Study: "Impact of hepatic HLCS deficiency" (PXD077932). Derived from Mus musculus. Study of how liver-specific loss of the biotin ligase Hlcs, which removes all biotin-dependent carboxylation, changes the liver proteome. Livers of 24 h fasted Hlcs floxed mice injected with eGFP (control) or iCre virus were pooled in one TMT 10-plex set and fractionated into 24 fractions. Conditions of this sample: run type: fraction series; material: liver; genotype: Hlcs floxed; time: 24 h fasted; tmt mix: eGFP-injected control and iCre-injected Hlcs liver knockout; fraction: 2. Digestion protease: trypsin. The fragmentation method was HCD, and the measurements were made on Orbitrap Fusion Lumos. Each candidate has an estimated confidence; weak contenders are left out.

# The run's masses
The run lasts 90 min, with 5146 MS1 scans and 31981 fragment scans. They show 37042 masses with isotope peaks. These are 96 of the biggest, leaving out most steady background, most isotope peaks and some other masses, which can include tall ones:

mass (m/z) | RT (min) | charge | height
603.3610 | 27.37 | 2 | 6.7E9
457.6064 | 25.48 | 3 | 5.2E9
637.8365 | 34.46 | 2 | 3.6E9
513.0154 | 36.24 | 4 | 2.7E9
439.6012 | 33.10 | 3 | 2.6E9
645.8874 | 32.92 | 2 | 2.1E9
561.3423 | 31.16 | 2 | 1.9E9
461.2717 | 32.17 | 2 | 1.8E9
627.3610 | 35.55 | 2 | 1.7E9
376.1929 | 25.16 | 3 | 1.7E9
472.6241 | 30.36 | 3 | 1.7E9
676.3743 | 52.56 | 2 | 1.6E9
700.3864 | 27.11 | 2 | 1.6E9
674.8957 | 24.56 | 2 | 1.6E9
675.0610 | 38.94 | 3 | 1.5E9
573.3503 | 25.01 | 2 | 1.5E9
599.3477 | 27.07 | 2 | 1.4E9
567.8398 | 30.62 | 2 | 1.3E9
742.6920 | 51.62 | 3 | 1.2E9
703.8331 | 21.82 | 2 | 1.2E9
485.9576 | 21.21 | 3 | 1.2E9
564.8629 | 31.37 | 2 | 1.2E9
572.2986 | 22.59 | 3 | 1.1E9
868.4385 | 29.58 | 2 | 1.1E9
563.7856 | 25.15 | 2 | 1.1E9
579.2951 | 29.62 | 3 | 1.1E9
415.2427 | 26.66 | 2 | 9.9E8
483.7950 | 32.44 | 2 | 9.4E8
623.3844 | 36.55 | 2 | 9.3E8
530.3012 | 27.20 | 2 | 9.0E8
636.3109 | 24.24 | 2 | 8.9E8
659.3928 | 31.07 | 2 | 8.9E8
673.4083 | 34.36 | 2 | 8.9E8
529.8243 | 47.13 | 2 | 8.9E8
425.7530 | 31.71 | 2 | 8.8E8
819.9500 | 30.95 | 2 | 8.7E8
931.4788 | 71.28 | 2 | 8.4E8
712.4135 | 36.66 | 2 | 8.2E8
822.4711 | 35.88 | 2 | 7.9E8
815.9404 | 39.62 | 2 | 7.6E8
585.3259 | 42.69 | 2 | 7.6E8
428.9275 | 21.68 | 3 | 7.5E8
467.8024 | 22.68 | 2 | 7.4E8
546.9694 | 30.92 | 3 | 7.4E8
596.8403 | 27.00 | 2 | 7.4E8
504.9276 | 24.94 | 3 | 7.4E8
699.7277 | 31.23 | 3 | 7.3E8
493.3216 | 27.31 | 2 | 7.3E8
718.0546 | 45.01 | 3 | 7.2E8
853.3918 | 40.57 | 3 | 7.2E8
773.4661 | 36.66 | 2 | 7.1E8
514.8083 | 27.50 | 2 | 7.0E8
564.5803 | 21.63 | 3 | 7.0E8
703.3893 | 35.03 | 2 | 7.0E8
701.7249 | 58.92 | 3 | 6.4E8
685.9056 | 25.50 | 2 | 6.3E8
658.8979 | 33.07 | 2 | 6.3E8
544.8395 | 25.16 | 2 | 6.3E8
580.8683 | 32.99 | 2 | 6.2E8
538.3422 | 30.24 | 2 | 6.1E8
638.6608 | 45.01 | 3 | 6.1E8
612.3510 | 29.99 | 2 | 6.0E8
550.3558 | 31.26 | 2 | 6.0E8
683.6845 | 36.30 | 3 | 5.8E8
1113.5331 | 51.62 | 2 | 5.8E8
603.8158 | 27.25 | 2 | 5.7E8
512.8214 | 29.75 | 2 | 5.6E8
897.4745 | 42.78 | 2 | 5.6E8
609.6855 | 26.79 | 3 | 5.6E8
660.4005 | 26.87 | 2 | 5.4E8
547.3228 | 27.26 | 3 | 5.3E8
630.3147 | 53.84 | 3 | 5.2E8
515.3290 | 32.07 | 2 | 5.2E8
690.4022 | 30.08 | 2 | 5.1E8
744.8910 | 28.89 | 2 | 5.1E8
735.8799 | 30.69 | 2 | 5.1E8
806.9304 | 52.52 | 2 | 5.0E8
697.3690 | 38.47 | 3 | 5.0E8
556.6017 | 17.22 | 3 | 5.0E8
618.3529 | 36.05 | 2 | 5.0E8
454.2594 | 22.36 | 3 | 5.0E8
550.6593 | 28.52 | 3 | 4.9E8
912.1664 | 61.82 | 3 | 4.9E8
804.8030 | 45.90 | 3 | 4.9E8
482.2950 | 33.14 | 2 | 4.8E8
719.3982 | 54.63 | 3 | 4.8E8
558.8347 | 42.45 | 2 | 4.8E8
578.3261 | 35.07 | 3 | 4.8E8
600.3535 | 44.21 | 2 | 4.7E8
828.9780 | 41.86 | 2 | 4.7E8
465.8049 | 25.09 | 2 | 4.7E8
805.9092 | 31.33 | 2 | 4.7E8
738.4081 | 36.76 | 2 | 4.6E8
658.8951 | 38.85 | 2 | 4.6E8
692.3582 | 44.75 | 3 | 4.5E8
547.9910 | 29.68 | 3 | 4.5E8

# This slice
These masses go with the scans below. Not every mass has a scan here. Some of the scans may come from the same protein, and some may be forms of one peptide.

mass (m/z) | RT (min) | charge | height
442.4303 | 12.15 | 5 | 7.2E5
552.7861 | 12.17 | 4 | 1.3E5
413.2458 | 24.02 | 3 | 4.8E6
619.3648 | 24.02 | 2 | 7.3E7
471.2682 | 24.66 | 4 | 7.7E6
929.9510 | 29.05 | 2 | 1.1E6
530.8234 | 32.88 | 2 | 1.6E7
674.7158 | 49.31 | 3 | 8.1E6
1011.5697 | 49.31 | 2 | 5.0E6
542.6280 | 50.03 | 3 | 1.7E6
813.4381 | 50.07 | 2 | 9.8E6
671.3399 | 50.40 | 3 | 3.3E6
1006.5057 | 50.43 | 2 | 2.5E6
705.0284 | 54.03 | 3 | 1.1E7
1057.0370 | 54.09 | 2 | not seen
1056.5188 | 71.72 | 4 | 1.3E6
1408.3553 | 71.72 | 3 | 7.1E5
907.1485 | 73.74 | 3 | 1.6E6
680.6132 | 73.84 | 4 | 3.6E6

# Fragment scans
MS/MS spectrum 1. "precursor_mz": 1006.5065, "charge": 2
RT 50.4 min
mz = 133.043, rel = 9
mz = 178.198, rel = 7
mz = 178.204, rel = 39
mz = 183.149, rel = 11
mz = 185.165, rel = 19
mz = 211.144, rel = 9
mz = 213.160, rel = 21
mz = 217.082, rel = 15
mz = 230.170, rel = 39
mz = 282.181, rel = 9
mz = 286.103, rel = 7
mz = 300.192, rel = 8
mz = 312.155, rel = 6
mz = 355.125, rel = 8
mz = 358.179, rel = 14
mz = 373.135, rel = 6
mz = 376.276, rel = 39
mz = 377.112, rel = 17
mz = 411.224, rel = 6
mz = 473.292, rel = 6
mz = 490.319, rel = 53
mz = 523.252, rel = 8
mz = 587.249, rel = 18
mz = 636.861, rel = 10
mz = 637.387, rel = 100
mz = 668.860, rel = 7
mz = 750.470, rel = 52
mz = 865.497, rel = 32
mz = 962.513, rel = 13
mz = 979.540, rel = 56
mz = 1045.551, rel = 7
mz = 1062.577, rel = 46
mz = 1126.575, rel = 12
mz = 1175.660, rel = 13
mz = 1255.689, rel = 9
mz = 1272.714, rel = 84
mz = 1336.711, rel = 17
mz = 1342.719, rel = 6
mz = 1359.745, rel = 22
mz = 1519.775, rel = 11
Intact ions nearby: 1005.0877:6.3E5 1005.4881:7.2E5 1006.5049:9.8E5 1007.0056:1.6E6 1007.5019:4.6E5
Leading candidate: VLSEC[+57.0215]SPLM[+15.9949]NDIFNK[+229.1629]
Probability correct: 99%
Marked peaks: {"imm C(cam)": 133.04, "PL-CO internal": 183.15, "a(2)": 185.17, "PL internal": 211.14, "b(2)": 213.16, "SE internal": 217.08, "whole tag": 230.17, "b(3)-H2O": 282.18, "b(3)": 300.19, "PLM[+15.9949] internal": 358.18, "y(1)": 376.28, "SEC[+57.0215] internal": 377.11, "b(4)-H2O": 411.22, "y(2)-NH3": 473.29, "y(2)": 490.32, "PLM[+15.9949]ND internal": 587.25, "y(9)-CH4SO²⁺": 636.86, "y(3)": 637.39, "y(9)²⁺": 668.86, "y(4)": 750.47, "y(5)": 865.50, "y(6)-NH3": 962.51, "y(6)": 979.54, "y(7)-CH4SO": 1062.58, "y(7)": 1126.58, "y(8)-CH4SO": 1175.66, "y(9)-CH4SO": 1272.71, "y(9)": 1336.71, "y(10)-CH4SO": 1359.75, "y(11)-CH4SO": 1519.78}

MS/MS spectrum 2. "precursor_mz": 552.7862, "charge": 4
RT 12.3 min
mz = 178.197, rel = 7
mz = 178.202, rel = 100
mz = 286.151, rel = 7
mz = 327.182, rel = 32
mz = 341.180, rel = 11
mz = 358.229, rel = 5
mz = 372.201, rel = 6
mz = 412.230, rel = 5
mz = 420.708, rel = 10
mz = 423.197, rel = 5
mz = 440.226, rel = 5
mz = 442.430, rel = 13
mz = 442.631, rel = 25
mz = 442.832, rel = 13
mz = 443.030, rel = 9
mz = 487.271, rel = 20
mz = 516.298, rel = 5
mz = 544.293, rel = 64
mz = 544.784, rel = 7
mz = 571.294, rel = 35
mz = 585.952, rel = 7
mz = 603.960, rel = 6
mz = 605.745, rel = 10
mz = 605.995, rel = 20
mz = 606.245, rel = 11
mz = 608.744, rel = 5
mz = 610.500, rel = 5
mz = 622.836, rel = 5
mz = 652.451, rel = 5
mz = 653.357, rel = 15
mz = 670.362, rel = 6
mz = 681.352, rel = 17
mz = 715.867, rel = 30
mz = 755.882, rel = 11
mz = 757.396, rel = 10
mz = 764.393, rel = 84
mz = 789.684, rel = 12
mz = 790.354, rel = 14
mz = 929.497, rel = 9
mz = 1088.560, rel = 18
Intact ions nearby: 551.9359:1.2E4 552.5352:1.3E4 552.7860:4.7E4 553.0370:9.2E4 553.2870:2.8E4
Leading candidate: [+229.1629]-GAEGHPGERPPHSVPNNAR
Probability correct: 99%
Marked peaks: {"y(5)²⁺": 286.15, "b(5)²⁺": 341.18, "b(2)": 358.23, "PGER internal": 440.23, "b(3)": 487.27, "a(4)": 516.30, "b(4)": 544.29, "y(10)²⁺": 544.78, "y(5)": 571.29, "y(11)²⁺": 622.84, "a(5)": 653.36, "y(6)": 670.36, "b(5)": 681.35, "y(13)²⁺": 715.87, "y(14)-NH3²⁺": 755.88, "y(7)": 757.40, "y(14)²⁺": 764.39, "y(10)": 1088.56}

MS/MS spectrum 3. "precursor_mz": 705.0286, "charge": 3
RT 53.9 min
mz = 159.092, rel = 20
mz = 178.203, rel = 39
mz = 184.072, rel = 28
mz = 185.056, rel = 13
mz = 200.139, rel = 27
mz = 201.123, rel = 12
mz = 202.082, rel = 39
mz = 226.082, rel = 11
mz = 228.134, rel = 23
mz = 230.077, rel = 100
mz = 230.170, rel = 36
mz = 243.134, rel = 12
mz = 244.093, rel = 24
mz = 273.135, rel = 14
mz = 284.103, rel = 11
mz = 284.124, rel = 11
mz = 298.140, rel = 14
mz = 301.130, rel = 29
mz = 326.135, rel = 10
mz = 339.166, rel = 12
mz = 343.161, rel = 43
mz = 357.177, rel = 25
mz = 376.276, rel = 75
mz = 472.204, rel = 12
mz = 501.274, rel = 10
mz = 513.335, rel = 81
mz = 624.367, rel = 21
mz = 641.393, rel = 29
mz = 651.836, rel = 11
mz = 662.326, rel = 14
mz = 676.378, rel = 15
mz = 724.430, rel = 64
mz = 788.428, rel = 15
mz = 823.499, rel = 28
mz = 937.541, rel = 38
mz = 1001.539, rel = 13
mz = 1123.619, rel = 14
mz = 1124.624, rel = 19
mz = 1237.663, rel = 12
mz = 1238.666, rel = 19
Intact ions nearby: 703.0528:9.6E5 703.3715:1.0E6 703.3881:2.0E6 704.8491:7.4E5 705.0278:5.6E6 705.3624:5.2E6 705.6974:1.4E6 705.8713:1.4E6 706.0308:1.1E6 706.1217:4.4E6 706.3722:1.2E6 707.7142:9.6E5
Leading candidate: NDIENILNWNVM[+15.9949]QHK[+229.1629]
Probability correct: 99%
Marked peaks: {"imm W": 159.09, "NI-CO internal": 200.14, "a(2)": 202.08, "EN-H2O internal": 226.08, "NI internal": 228.13, "b(2)": 230.08, "whole tag": 230.17, "IE internal": 243.13, "EN internal": 244.09, "NW-CO internal": 273.14, "NW internal": 301.13, "b(3)-NH3": 326.14, "IEN-H2O internal": 339.17, "b(3)": 343.16, "IEN internal": 357.18, "y(1)": 376.28, "b(4)": 472.20, "y(6)²⁺": 501.27, "y(2)": 513.34, "y(3)-NH3": 624.37, "y(3)": 641.39, "y(4)-CH4SO": 724.43, "y(4)": 788.43, "y(5)-CH4SO": 823.50, "y(6)-CH4SO": 937.54, "y(6)": 1001.54, "y(7)-CH4SO": 1123.62, "y(7)-CH4SO M+1": 1124.62, "y(8)-CH4SO": 1237.66}

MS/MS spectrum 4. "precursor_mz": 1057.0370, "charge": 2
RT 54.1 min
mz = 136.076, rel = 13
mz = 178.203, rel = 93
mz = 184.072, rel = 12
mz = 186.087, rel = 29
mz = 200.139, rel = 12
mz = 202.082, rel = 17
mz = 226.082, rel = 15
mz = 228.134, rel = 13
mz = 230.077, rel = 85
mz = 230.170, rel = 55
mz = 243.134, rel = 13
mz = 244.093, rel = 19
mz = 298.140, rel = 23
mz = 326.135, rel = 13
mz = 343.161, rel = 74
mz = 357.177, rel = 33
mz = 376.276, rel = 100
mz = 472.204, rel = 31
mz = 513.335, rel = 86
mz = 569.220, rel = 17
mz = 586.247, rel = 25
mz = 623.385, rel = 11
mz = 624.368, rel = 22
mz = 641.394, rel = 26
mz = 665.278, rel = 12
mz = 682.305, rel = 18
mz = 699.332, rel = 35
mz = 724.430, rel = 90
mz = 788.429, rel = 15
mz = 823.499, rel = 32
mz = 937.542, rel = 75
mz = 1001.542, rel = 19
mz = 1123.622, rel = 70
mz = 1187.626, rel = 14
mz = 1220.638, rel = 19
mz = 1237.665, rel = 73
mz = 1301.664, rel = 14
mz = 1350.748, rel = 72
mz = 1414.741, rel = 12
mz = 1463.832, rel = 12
Same neutral mass as scan 3, at another charge and at about the same time. Shared peaks include scan 3's b(2), b(3), b(4), y(1), y(2), y(3), y(4) and y(6).
Leading candidate: NDIENILNWNVM[+15.9949]QHK[+229.1629]
Probability correct: 99%
Marked peaks: {"NI-CO internal": 200.14, "a(2)": 202.08, "EN-H2O internal": 226.08, "NI internal": 228.13, "b(2)": 230.08, "whole tag": 230.17, "IE internal": 243.13, "EN internal": 244.09, "b(3)-NH3": 326.14, "b(3)": 343.16, "IEN internal": 357.18, "y(1)": 376.28, "b(4)": 472.20, "y(2)": 513.34, "b(5)-NH3": 569.22, "b(5)": 586.25, "y(3)-H2O": 623.39, "y(3)-NH3": 624.37, "y(3)": 641.39, "b(6)-NH3": 682.31, "b(6)": 699.33, "y(4)-CH4SO": 724.43, "y(4)": 788.43, "y(5)-CH4SO": 823.50, "y(6)-CH4SO": 937.54, "y(6)": 1001.54, "y(7)-CH4SO": 1123.62, "y(7)": 1187.63, "y(8)-CH4SO": 1237.67, "y(8)": 1301.66, "y(9)-CH4SO": 1350.75, "y(9)": 1414.74, "y(10)-CH4SO": 1463.83}

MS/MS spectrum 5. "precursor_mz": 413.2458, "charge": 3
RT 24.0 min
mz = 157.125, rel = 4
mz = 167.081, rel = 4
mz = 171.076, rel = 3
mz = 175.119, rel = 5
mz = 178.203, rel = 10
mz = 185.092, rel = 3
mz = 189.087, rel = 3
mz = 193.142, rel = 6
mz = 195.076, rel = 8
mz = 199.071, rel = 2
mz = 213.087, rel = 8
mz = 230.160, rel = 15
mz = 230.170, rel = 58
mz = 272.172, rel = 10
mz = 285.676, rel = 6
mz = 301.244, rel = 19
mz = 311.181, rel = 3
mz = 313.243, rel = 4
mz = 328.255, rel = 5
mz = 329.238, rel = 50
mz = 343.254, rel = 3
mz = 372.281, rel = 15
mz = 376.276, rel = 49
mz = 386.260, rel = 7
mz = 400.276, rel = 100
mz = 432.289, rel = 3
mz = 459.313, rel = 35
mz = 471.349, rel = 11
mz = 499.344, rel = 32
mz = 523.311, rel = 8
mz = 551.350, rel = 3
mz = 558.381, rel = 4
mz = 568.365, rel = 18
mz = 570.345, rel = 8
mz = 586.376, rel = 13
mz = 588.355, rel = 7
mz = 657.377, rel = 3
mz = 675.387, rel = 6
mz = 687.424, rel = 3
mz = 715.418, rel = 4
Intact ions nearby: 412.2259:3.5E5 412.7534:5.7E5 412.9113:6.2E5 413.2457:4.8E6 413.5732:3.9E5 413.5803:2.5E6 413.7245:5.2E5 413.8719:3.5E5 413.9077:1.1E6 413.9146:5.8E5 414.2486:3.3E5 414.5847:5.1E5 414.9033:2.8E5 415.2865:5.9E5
Leading candidate: [+229.1629]-VAVSEM[+15.9949]K[+229.1629]
Probability correct: 99%
Marked peaks: {"whole tag": 230.17, "a(1)": 301.24, "b(1)": 329.24, "a(2)": 372.28, "y(1)": 376.28, "b(2)": 400.28, "y(2)-CH4SO": 459.31, "a(3)": 471.35, "b(3)": 499.34, "y(2)": 523.31, "a(4)": 558.38, "b(4)-H2O": 568.37, "b(4)": 586.38, "y(3)-CH4SO": 588.36, "y(4)-CH4SO": 675.39, "a(5)": 687.42, "b(5)": 715.42}

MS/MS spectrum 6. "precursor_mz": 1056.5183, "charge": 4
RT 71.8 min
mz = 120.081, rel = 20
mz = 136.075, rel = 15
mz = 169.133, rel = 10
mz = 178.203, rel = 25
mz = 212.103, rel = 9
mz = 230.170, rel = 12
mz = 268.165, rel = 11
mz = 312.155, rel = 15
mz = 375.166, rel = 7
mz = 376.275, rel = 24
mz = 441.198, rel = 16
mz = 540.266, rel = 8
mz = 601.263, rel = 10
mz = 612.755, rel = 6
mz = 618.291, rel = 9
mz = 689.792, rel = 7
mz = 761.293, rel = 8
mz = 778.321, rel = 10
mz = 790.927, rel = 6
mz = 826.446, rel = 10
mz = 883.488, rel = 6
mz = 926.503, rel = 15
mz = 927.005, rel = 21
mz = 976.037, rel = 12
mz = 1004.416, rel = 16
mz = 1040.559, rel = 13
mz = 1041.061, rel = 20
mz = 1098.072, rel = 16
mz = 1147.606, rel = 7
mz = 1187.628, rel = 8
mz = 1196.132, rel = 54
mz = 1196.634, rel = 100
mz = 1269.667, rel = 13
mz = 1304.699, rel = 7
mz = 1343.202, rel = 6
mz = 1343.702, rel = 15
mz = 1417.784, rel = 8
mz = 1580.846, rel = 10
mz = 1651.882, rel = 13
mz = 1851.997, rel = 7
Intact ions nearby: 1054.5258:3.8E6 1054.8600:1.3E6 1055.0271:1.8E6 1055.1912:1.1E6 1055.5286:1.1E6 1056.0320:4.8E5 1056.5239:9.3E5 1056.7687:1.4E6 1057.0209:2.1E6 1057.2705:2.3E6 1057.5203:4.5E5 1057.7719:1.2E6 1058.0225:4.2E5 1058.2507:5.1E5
Leading candidate: ATIANM[+15.9949]C[+57.0215]PEYGATAAFFPVDEVSIAYLLQTGREEDK[+229.1629]
Probability correct: 90%
Marked peaks: {"imm F": 120.08, "imm Y": 136.08, "whole tag": 230.17, "b(3)-H2O": 268.17, "PVD internal": 312.16, "y(1)": 376.28, "PVDE internal": 441.20, "PVDEV internal": 540.27, "b(6)-NH3": 601.26, "b(6)": 618.29, "b(7)-NH3": 761.29, "b(7)": 778.32, "y(11)²⁺": 790.93, "y(12)²⁺": 826.45, "y(14)²⁺": 926.50, "y(14)²⁺ M+1": 927.01, "y(15)²⁺": 976.04, "b(9)": 1004.42, "y(16)²⁺": 1040.56, "y(16)²⁺ M+1": 1041.06, "y(17)²⁺": 1098.07, "y(18)²⁺": 1147.61, "y(19)-NH3²⁺": 1187.63, "y(19)²⁺": 1196.13, "y(19)²⁺ M+1": 1196.63, "y(20)²⁺": 1269.67, "y(9)": 1304.70, "y(21)²⁺": 1343.20, "y(21)²⁺ M+1": 1343.70, "y(10)": 1417.78, "y(11)": 1580.85, "y(12)": 1651.88, "y(14)": 1852.00}

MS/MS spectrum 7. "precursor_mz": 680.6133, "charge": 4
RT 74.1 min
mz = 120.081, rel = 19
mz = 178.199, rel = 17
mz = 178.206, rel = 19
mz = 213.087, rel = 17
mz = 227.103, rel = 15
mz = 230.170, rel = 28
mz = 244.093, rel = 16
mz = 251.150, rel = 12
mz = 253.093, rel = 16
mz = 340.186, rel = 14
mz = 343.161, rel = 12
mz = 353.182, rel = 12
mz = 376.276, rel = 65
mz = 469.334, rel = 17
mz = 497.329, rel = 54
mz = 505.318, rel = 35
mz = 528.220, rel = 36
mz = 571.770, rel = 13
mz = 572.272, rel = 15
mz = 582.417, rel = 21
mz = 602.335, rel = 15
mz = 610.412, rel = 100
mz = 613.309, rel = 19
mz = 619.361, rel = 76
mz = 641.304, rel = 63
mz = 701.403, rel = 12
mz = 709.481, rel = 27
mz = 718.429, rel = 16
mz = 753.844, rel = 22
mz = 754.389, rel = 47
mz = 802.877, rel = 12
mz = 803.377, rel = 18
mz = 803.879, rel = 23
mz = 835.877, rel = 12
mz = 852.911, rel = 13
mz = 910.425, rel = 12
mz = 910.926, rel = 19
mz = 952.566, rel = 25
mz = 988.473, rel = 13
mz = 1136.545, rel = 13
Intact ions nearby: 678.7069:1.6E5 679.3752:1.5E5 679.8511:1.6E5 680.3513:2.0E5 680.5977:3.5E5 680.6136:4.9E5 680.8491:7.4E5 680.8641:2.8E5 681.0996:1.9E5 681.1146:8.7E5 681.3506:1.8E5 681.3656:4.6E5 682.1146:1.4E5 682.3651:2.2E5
Leading candidate: NFEHLIPDAPELIHDFLVNEK[+229.1629]
Probability correct: 90%
Marked peaks: {"imm F": 120.08, "whole tag": 230.17, "PEL internal": 340.19, "VNE internal": 343.16, "y(1)": 376.28, "y(2)": 505.32, "b(4)": 528.22, "y(3)-NH3": 602.34, "a(5)": 613.31, "y(3)": 619.36, "b(5)": 641.30, "y(4)-NH3": 701.40, "y(4)": 718.43, "b(6)": 754.39}

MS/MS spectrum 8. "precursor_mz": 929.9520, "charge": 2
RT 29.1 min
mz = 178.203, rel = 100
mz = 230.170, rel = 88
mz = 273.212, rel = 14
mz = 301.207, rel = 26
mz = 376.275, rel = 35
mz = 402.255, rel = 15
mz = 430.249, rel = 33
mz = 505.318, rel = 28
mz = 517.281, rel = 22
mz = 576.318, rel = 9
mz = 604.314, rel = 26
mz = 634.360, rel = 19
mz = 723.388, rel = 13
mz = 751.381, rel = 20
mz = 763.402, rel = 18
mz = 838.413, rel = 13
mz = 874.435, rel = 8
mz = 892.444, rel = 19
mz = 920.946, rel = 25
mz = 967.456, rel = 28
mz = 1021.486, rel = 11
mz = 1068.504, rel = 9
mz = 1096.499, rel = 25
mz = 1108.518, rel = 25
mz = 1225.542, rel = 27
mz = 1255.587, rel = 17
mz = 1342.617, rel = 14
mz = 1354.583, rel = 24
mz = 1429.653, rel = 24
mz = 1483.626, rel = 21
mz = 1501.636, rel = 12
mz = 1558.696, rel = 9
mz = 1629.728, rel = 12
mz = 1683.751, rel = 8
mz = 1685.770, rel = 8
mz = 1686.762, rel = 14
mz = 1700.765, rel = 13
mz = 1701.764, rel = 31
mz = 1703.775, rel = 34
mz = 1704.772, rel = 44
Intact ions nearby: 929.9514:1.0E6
Leading candidate: [+229.1629]-AESSFSEEEEEK[+229.1629]
Probability correct: 99%
Marked peaks: {"whole tag": 230.17, "a(1)": 273.21, "b(1)": 301.21, "y(1)": 376.28, "a(2)": 402.26, "b(2)": 430.25, "y(2)": 505.32, "b(3)": 517.28, "a(4)": 576.32, "b(4)": 604.31, "y(3)": 634.36, "a(5)": 723.39, "b(5)": 751.38, "y(4)": 763.40, "b(6)": 838.41, "y(5)-H2O": 874.44, "y(5)": 892.44, "precursor-H2O²⁺": 920.95, "b(7)": 967.46, "y(6)": 1021.49, "a(8)": 1068.50, "b(8)": 1096.50, "y(7)": 1108.52, "b(9)": 1225.54, "y(8)": 1255.59, "y(9)": 1342.62, "b(10)": 1354.58, "y(10)": 1429.65, "b(11)": 1483.63, "y(11)": 1558.70}

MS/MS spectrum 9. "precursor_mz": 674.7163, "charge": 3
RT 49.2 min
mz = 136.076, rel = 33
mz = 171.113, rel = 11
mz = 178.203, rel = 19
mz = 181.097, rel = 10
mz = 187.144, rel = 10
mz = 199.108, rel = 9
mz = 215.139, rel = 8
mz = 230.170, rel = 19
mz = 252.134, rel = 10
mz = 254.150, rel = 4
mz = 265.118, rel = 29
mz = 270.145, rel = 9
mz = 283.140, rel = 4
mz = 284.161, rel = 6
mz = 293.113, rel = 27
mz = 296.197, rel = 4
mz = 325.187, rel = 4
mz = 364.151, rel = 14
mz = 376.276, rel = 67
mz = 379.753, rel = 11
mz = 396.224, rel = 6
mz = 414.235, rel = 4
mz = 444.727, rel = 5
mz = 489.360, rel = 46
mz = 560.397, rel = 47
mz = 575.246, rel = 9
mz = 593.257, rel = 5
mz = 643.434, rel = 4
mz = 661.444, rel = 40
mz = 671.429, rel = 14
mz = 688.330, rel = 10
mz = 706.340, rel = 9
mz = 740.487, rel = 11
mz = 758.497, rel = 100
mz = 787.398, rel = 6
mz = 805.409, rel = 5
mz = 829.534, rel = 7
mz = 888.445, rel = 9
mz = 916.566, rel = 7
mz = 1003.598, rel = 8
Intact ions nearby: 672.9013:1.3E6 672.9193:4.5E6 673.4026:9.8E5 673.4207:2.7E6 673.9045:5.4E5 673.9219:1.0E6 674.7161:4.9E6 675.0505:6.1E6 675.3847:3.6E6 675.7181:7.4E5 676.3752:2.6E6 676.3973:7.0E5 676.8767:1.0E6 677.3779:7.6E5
Leading candidate: YEAAGTLVTLSSAPTAIK[+229.1629]
Probability correct: 99%
Marked peaks: {"imm Y": 136.08, "PT-CO internal": 171.11, "PT-H2O internal": 181.10, "TL-CO internal": 187.14, "PT internal": 199.11, "TL internal": 215.14, "whole tag": 230.17, "APT-H2O internal": 252.13, "a(2)": 265.12, "APT internal": 270.15, "b(2)": 293.11, "b(3)": 364.15, "y(1)": 376.28, "y(5)²⁺": 379.75, "y(2)": 489.36, "y(3)": 560.40, "b(6)-H2O": 575.25, "b(6)": 593.26, "y(4)-H2O": 643.43, "y(4)": 661.44, "b(7)-H2O": 688.33, "b(7)": 706.34, "y(5)-H2O": 740.49, "y(5)": 758.50, "b(8)-H2O": 787.40, "b(8)": 805.41, "y(6)": 829.53, "b(9)-H2O": 888.45, "y(7)": 916.57, "y(8)": 1003.60}

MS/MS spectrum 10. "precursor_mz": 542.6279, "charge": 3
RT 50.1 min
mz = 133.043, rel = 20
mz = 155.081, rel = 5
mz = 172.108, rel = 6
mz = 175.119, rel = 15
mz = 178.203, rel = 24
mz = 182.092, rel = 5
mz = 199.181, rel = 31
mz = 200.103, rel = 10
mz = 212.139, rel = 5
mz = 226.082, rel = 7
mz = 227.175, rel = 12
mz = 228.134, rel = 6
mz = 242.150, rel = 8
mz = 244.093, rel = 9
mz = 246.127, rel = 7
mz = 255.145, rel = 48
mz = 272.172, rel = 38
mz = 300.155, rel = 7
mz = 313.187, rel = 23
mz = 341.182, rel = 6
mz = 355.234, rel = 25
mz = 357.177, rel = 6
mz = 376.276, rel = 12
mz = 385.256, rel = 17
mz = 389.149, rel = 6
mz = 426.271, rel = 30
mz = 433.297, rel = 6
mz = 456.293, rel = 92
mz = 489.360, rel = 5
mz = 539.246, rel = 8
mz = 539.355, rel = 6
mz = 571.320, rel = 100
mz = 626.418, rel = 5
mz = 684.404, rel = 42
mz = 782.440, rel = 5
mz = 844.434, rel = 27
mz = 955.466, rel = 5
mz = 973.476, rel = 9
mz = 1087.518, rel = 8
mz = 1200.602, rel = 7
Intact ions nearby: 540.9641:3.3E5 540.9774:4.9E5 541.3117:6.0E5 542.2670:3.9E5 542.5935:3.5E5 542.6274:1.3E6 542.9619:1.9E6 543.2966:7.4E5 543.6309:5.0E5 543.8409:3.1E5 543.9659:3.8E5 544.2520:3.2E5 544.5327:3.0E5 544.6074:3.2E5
Leading candidate: IIQALNEC[+57.0215]LDALPR
Probability correct: 99%
Marked peaks: {"imm C(cam)": 133.04, "QA-CO internal": 172.11, "y(1)": 175.12, "a(2)": 199.18, "QA internal": 200.10, "NE-H2O internal": 226.08, "b(2)": 227.18, "LN internal": 228.13, "IQ internal": 242.15, "NE internal": 244.09, "y(2)-NH3": 255.15, "y(2)": 272.17, "LDA internal": 300.16, "IQA internal": 313.19, "b(3)": 355.23, "LNE internal": 357.18, "y(3)": 385.26, "C[+57.0215]LD internal": 389.15, "b(4)": 426.27, "y(4)": 456.29, "b(5)": 539.36, "y(5)": 571.32, "y(6)": 684.40, "b(7)": 782.44, "y(7)": 844.43, "y(8)-H2O": 955.47, "y(8)": 973.48, "y(9)": 1087.52, "y(10)": 1200.60}

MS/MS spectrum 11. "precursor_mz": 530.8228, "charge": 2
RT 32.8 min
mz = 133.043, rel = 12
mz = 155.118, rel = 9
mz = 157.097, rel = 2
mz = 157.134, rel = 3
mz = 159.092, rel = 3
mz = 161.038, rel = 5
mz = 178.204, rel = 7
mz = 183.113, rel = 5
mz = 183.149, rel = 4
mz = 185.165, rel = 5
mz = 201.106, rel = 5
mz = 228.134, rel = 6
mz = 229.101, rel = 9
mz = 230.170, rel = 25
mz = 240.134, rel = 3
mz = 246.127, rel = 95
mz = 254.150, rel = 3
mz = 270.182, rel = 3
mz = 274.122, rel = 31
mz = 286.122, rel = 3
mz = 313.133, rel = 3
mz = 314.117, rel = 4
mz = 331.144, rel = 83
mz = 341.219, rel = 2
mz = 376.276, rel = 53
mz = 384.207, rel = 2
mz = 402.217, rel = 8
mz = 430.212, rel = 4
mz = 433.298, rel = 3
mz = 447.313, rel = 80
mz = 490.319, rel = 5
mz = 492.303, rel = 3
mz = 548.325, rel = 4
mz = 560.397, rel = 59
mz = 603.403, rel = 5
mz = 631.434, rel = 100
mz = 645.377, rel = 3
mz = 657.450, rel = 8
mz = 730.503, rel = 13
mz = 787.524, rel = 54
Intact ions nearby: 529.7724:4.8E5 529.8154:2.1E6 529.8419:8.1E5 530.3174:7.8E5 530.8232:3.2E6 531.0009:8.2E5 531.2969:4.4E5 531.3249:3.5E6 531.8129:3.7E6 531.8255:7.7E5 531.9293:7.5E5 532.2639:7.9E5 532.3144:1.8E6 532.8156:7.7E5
Leading candidate: C[+57.0215]LGVALAK[+229.1629]
Probability correct: 99%
Marked peaks: {"a(1)": 133.04, "GV internal": 157.10, "GVA internal": 228.13, "whole tag": 230.17, "a(2)": 246.13, "LGV internal": 270.18, "b(2)": 274.12, "b(3)-H2O": 313.13, "b(3)": 331.14, "LGVA internal": 341.22, "y(1)": 376.28, "a(4)": 402.22, "b(4)": 430.21, "y(2)": 447.31, "y(3)": 560.40, "y(4)": 631.43, "y(5)": 730.50, "y(6)": 787.52}

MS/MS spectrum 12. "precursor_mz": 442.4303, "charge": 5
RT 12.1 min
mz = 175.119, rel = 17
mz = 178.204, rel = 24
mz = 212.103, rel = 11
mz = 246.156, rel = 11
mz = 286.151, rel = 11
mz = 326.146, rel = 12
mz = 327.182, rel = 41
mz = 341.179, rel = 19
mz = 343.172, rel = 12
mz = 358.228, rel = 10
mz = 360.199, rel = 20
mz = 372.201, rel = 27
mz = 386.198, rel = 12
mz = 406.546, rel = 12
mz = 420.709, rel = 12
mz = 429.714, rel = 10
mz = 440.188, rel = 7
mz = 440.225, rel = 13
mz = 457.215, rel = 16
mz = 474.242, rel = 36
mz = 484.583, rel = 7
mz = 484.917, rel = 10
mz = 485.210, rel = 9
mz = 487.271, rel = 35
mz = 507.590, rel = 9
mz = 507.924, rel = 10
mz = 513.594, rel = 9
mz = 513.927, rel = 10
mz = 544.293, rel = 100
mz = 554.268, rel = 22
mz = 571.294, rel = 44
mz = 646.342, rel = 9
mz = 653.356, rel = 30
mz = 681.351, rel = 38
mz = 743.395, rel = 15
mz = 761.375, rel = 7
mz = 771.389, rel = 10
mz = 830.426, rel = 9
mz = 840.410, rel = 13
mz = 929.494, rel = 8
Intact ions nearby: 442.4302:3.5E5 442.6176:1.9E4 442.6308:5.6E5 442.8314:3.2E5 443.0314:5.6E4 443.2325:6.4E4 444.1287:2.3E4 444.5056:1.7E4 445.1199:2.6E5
Same neutral mass as scan 2, at another charge and at about the same time. Recurring here: scan 2's b(2), b(3), b(4), b(5), b(5)²⁺, y(5) and y(5)²⁺.
Leading candidate: [+229.1629]-GAEGHPGERPPHSVPNNAR
Probability correct: 99%
Marked peaks: {"y(1)": 175.12, "PN internal": 212.10, "y(2)": 246.16, "y(5)²⁺": 286.15, "PNN internal": 326.15, "b(5)²⁺": 341.18, "y(3)-NH3": 343.17, "b(2)": 358.23, "y(3)": 360.20, "b(10)³⁺": 406.55, "PGER internal": 440.23, "y(4)-NH3": 457.22, "y(4)": 474.24, "b(12)³⁺": 484.58, "b(12)³⁺ M+1": 484.92, "b(3)": 487.27, "b(13)³⁺": 513.59, "b(13)³⁺ M+1": 513.93, "b(4)": 544.29, "y(5)-NH3": 554.27, "y(5)": 571.29, "a(5)": 653.36, "b(5)": 681.35, "b(13)-NH3²⁺": 761.38}

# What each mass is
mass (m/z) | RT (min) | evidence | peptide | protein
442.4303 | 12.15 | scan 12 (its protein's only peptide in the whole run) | [+229.1629]-GAEGHPGERPPHSVPNNAR | Naa30 (rests on one peptide)
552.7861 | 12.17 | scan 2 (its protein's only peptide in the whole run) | [+229.1629]-GAEGHPGERPPHSVPNNAR | Naa30 (rests on one peptide)
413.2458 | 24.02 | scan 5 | [+229.1629]-VAVSEM[+15.9949]K[+229.1629] | Aco1
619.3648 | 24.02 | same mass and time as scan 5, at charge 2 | [+229.1629]-VAVSEM[+15.9949]K[+229.1629] | Aco1
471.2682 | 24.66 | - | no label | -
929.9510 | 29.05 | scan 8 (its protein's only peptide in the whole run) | [+229.1629]-AESSFSEEEEEK[+229.1629] | Commd10 (rests on one peptide)
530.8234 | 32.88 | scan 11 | C[+57.0215]LGVALAK[+229.1629] | Echdc2
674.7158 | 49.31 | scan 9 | YEAAGTLVTLSSAPTAIK[+229.1629] | Copb1
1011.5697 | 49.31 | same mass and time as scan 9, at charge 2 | YEAAGTLVTLSSAPTAIK[+229.1629] | Copb1
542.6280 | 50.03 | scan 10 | IIQALNEC[+57.0215]LDALPR | Shpk
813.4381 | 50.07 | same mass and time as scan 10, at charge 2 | IIQALNEC[+57.0215]LDALPR | Shpk
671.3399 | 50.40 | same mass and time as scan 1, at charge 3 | VLSEC[+57.0215]SPLM[+15.9949]NDIFNK[+229.1629] | Copb1
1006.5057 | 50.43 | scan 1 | VLSEC[+57.0215]SPLM[+15.9949]NDIFNK[+229.1629] | Copb1
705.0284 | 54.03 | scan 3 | NDIENILNWNVM[+15.9949]QHK[+229.1629] | Aco1
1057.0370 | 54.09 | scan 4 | NDIENILNWNVM[+15.9949]QHK[+229.1629] | Aco1
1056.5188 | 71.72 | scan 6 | ATIANM[+15.9949]C[+57.0215]PEYGATAAFFPVDEVSIAYLLQTGREEDK[+229.1629] | Aco1
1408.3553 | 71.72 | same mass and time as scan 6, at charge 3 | ATIANM[+15.9949]C[+57.0215]PEYGATAAFFPVDEVSIAYLLQTGREEDK[+229.1629] | Aco1
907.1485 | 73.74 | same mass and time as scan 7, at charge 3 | NFEHLIPDAPELIHDFLVNEK[+229.1629] | Copb1
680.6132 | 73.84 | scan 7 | NFEHLIPDAPELIHDFLVNEK[+229.1629] | Copb1

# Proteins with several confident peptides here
- Scans 1, 7 and 9: 3 peptides of Coatomer subunit beta (Copb1, Q9JIF7). These scans cover residues 165-185, 262-279 and 619-633 of its 953 residues.
- Scans 3, 4, 5 and 6: 3 peptides of Cytoplasmic aconitate hydratase (Aco1, P28271). These scans cover residues 58-72, 294-329 and 380-386 of its 889 residues.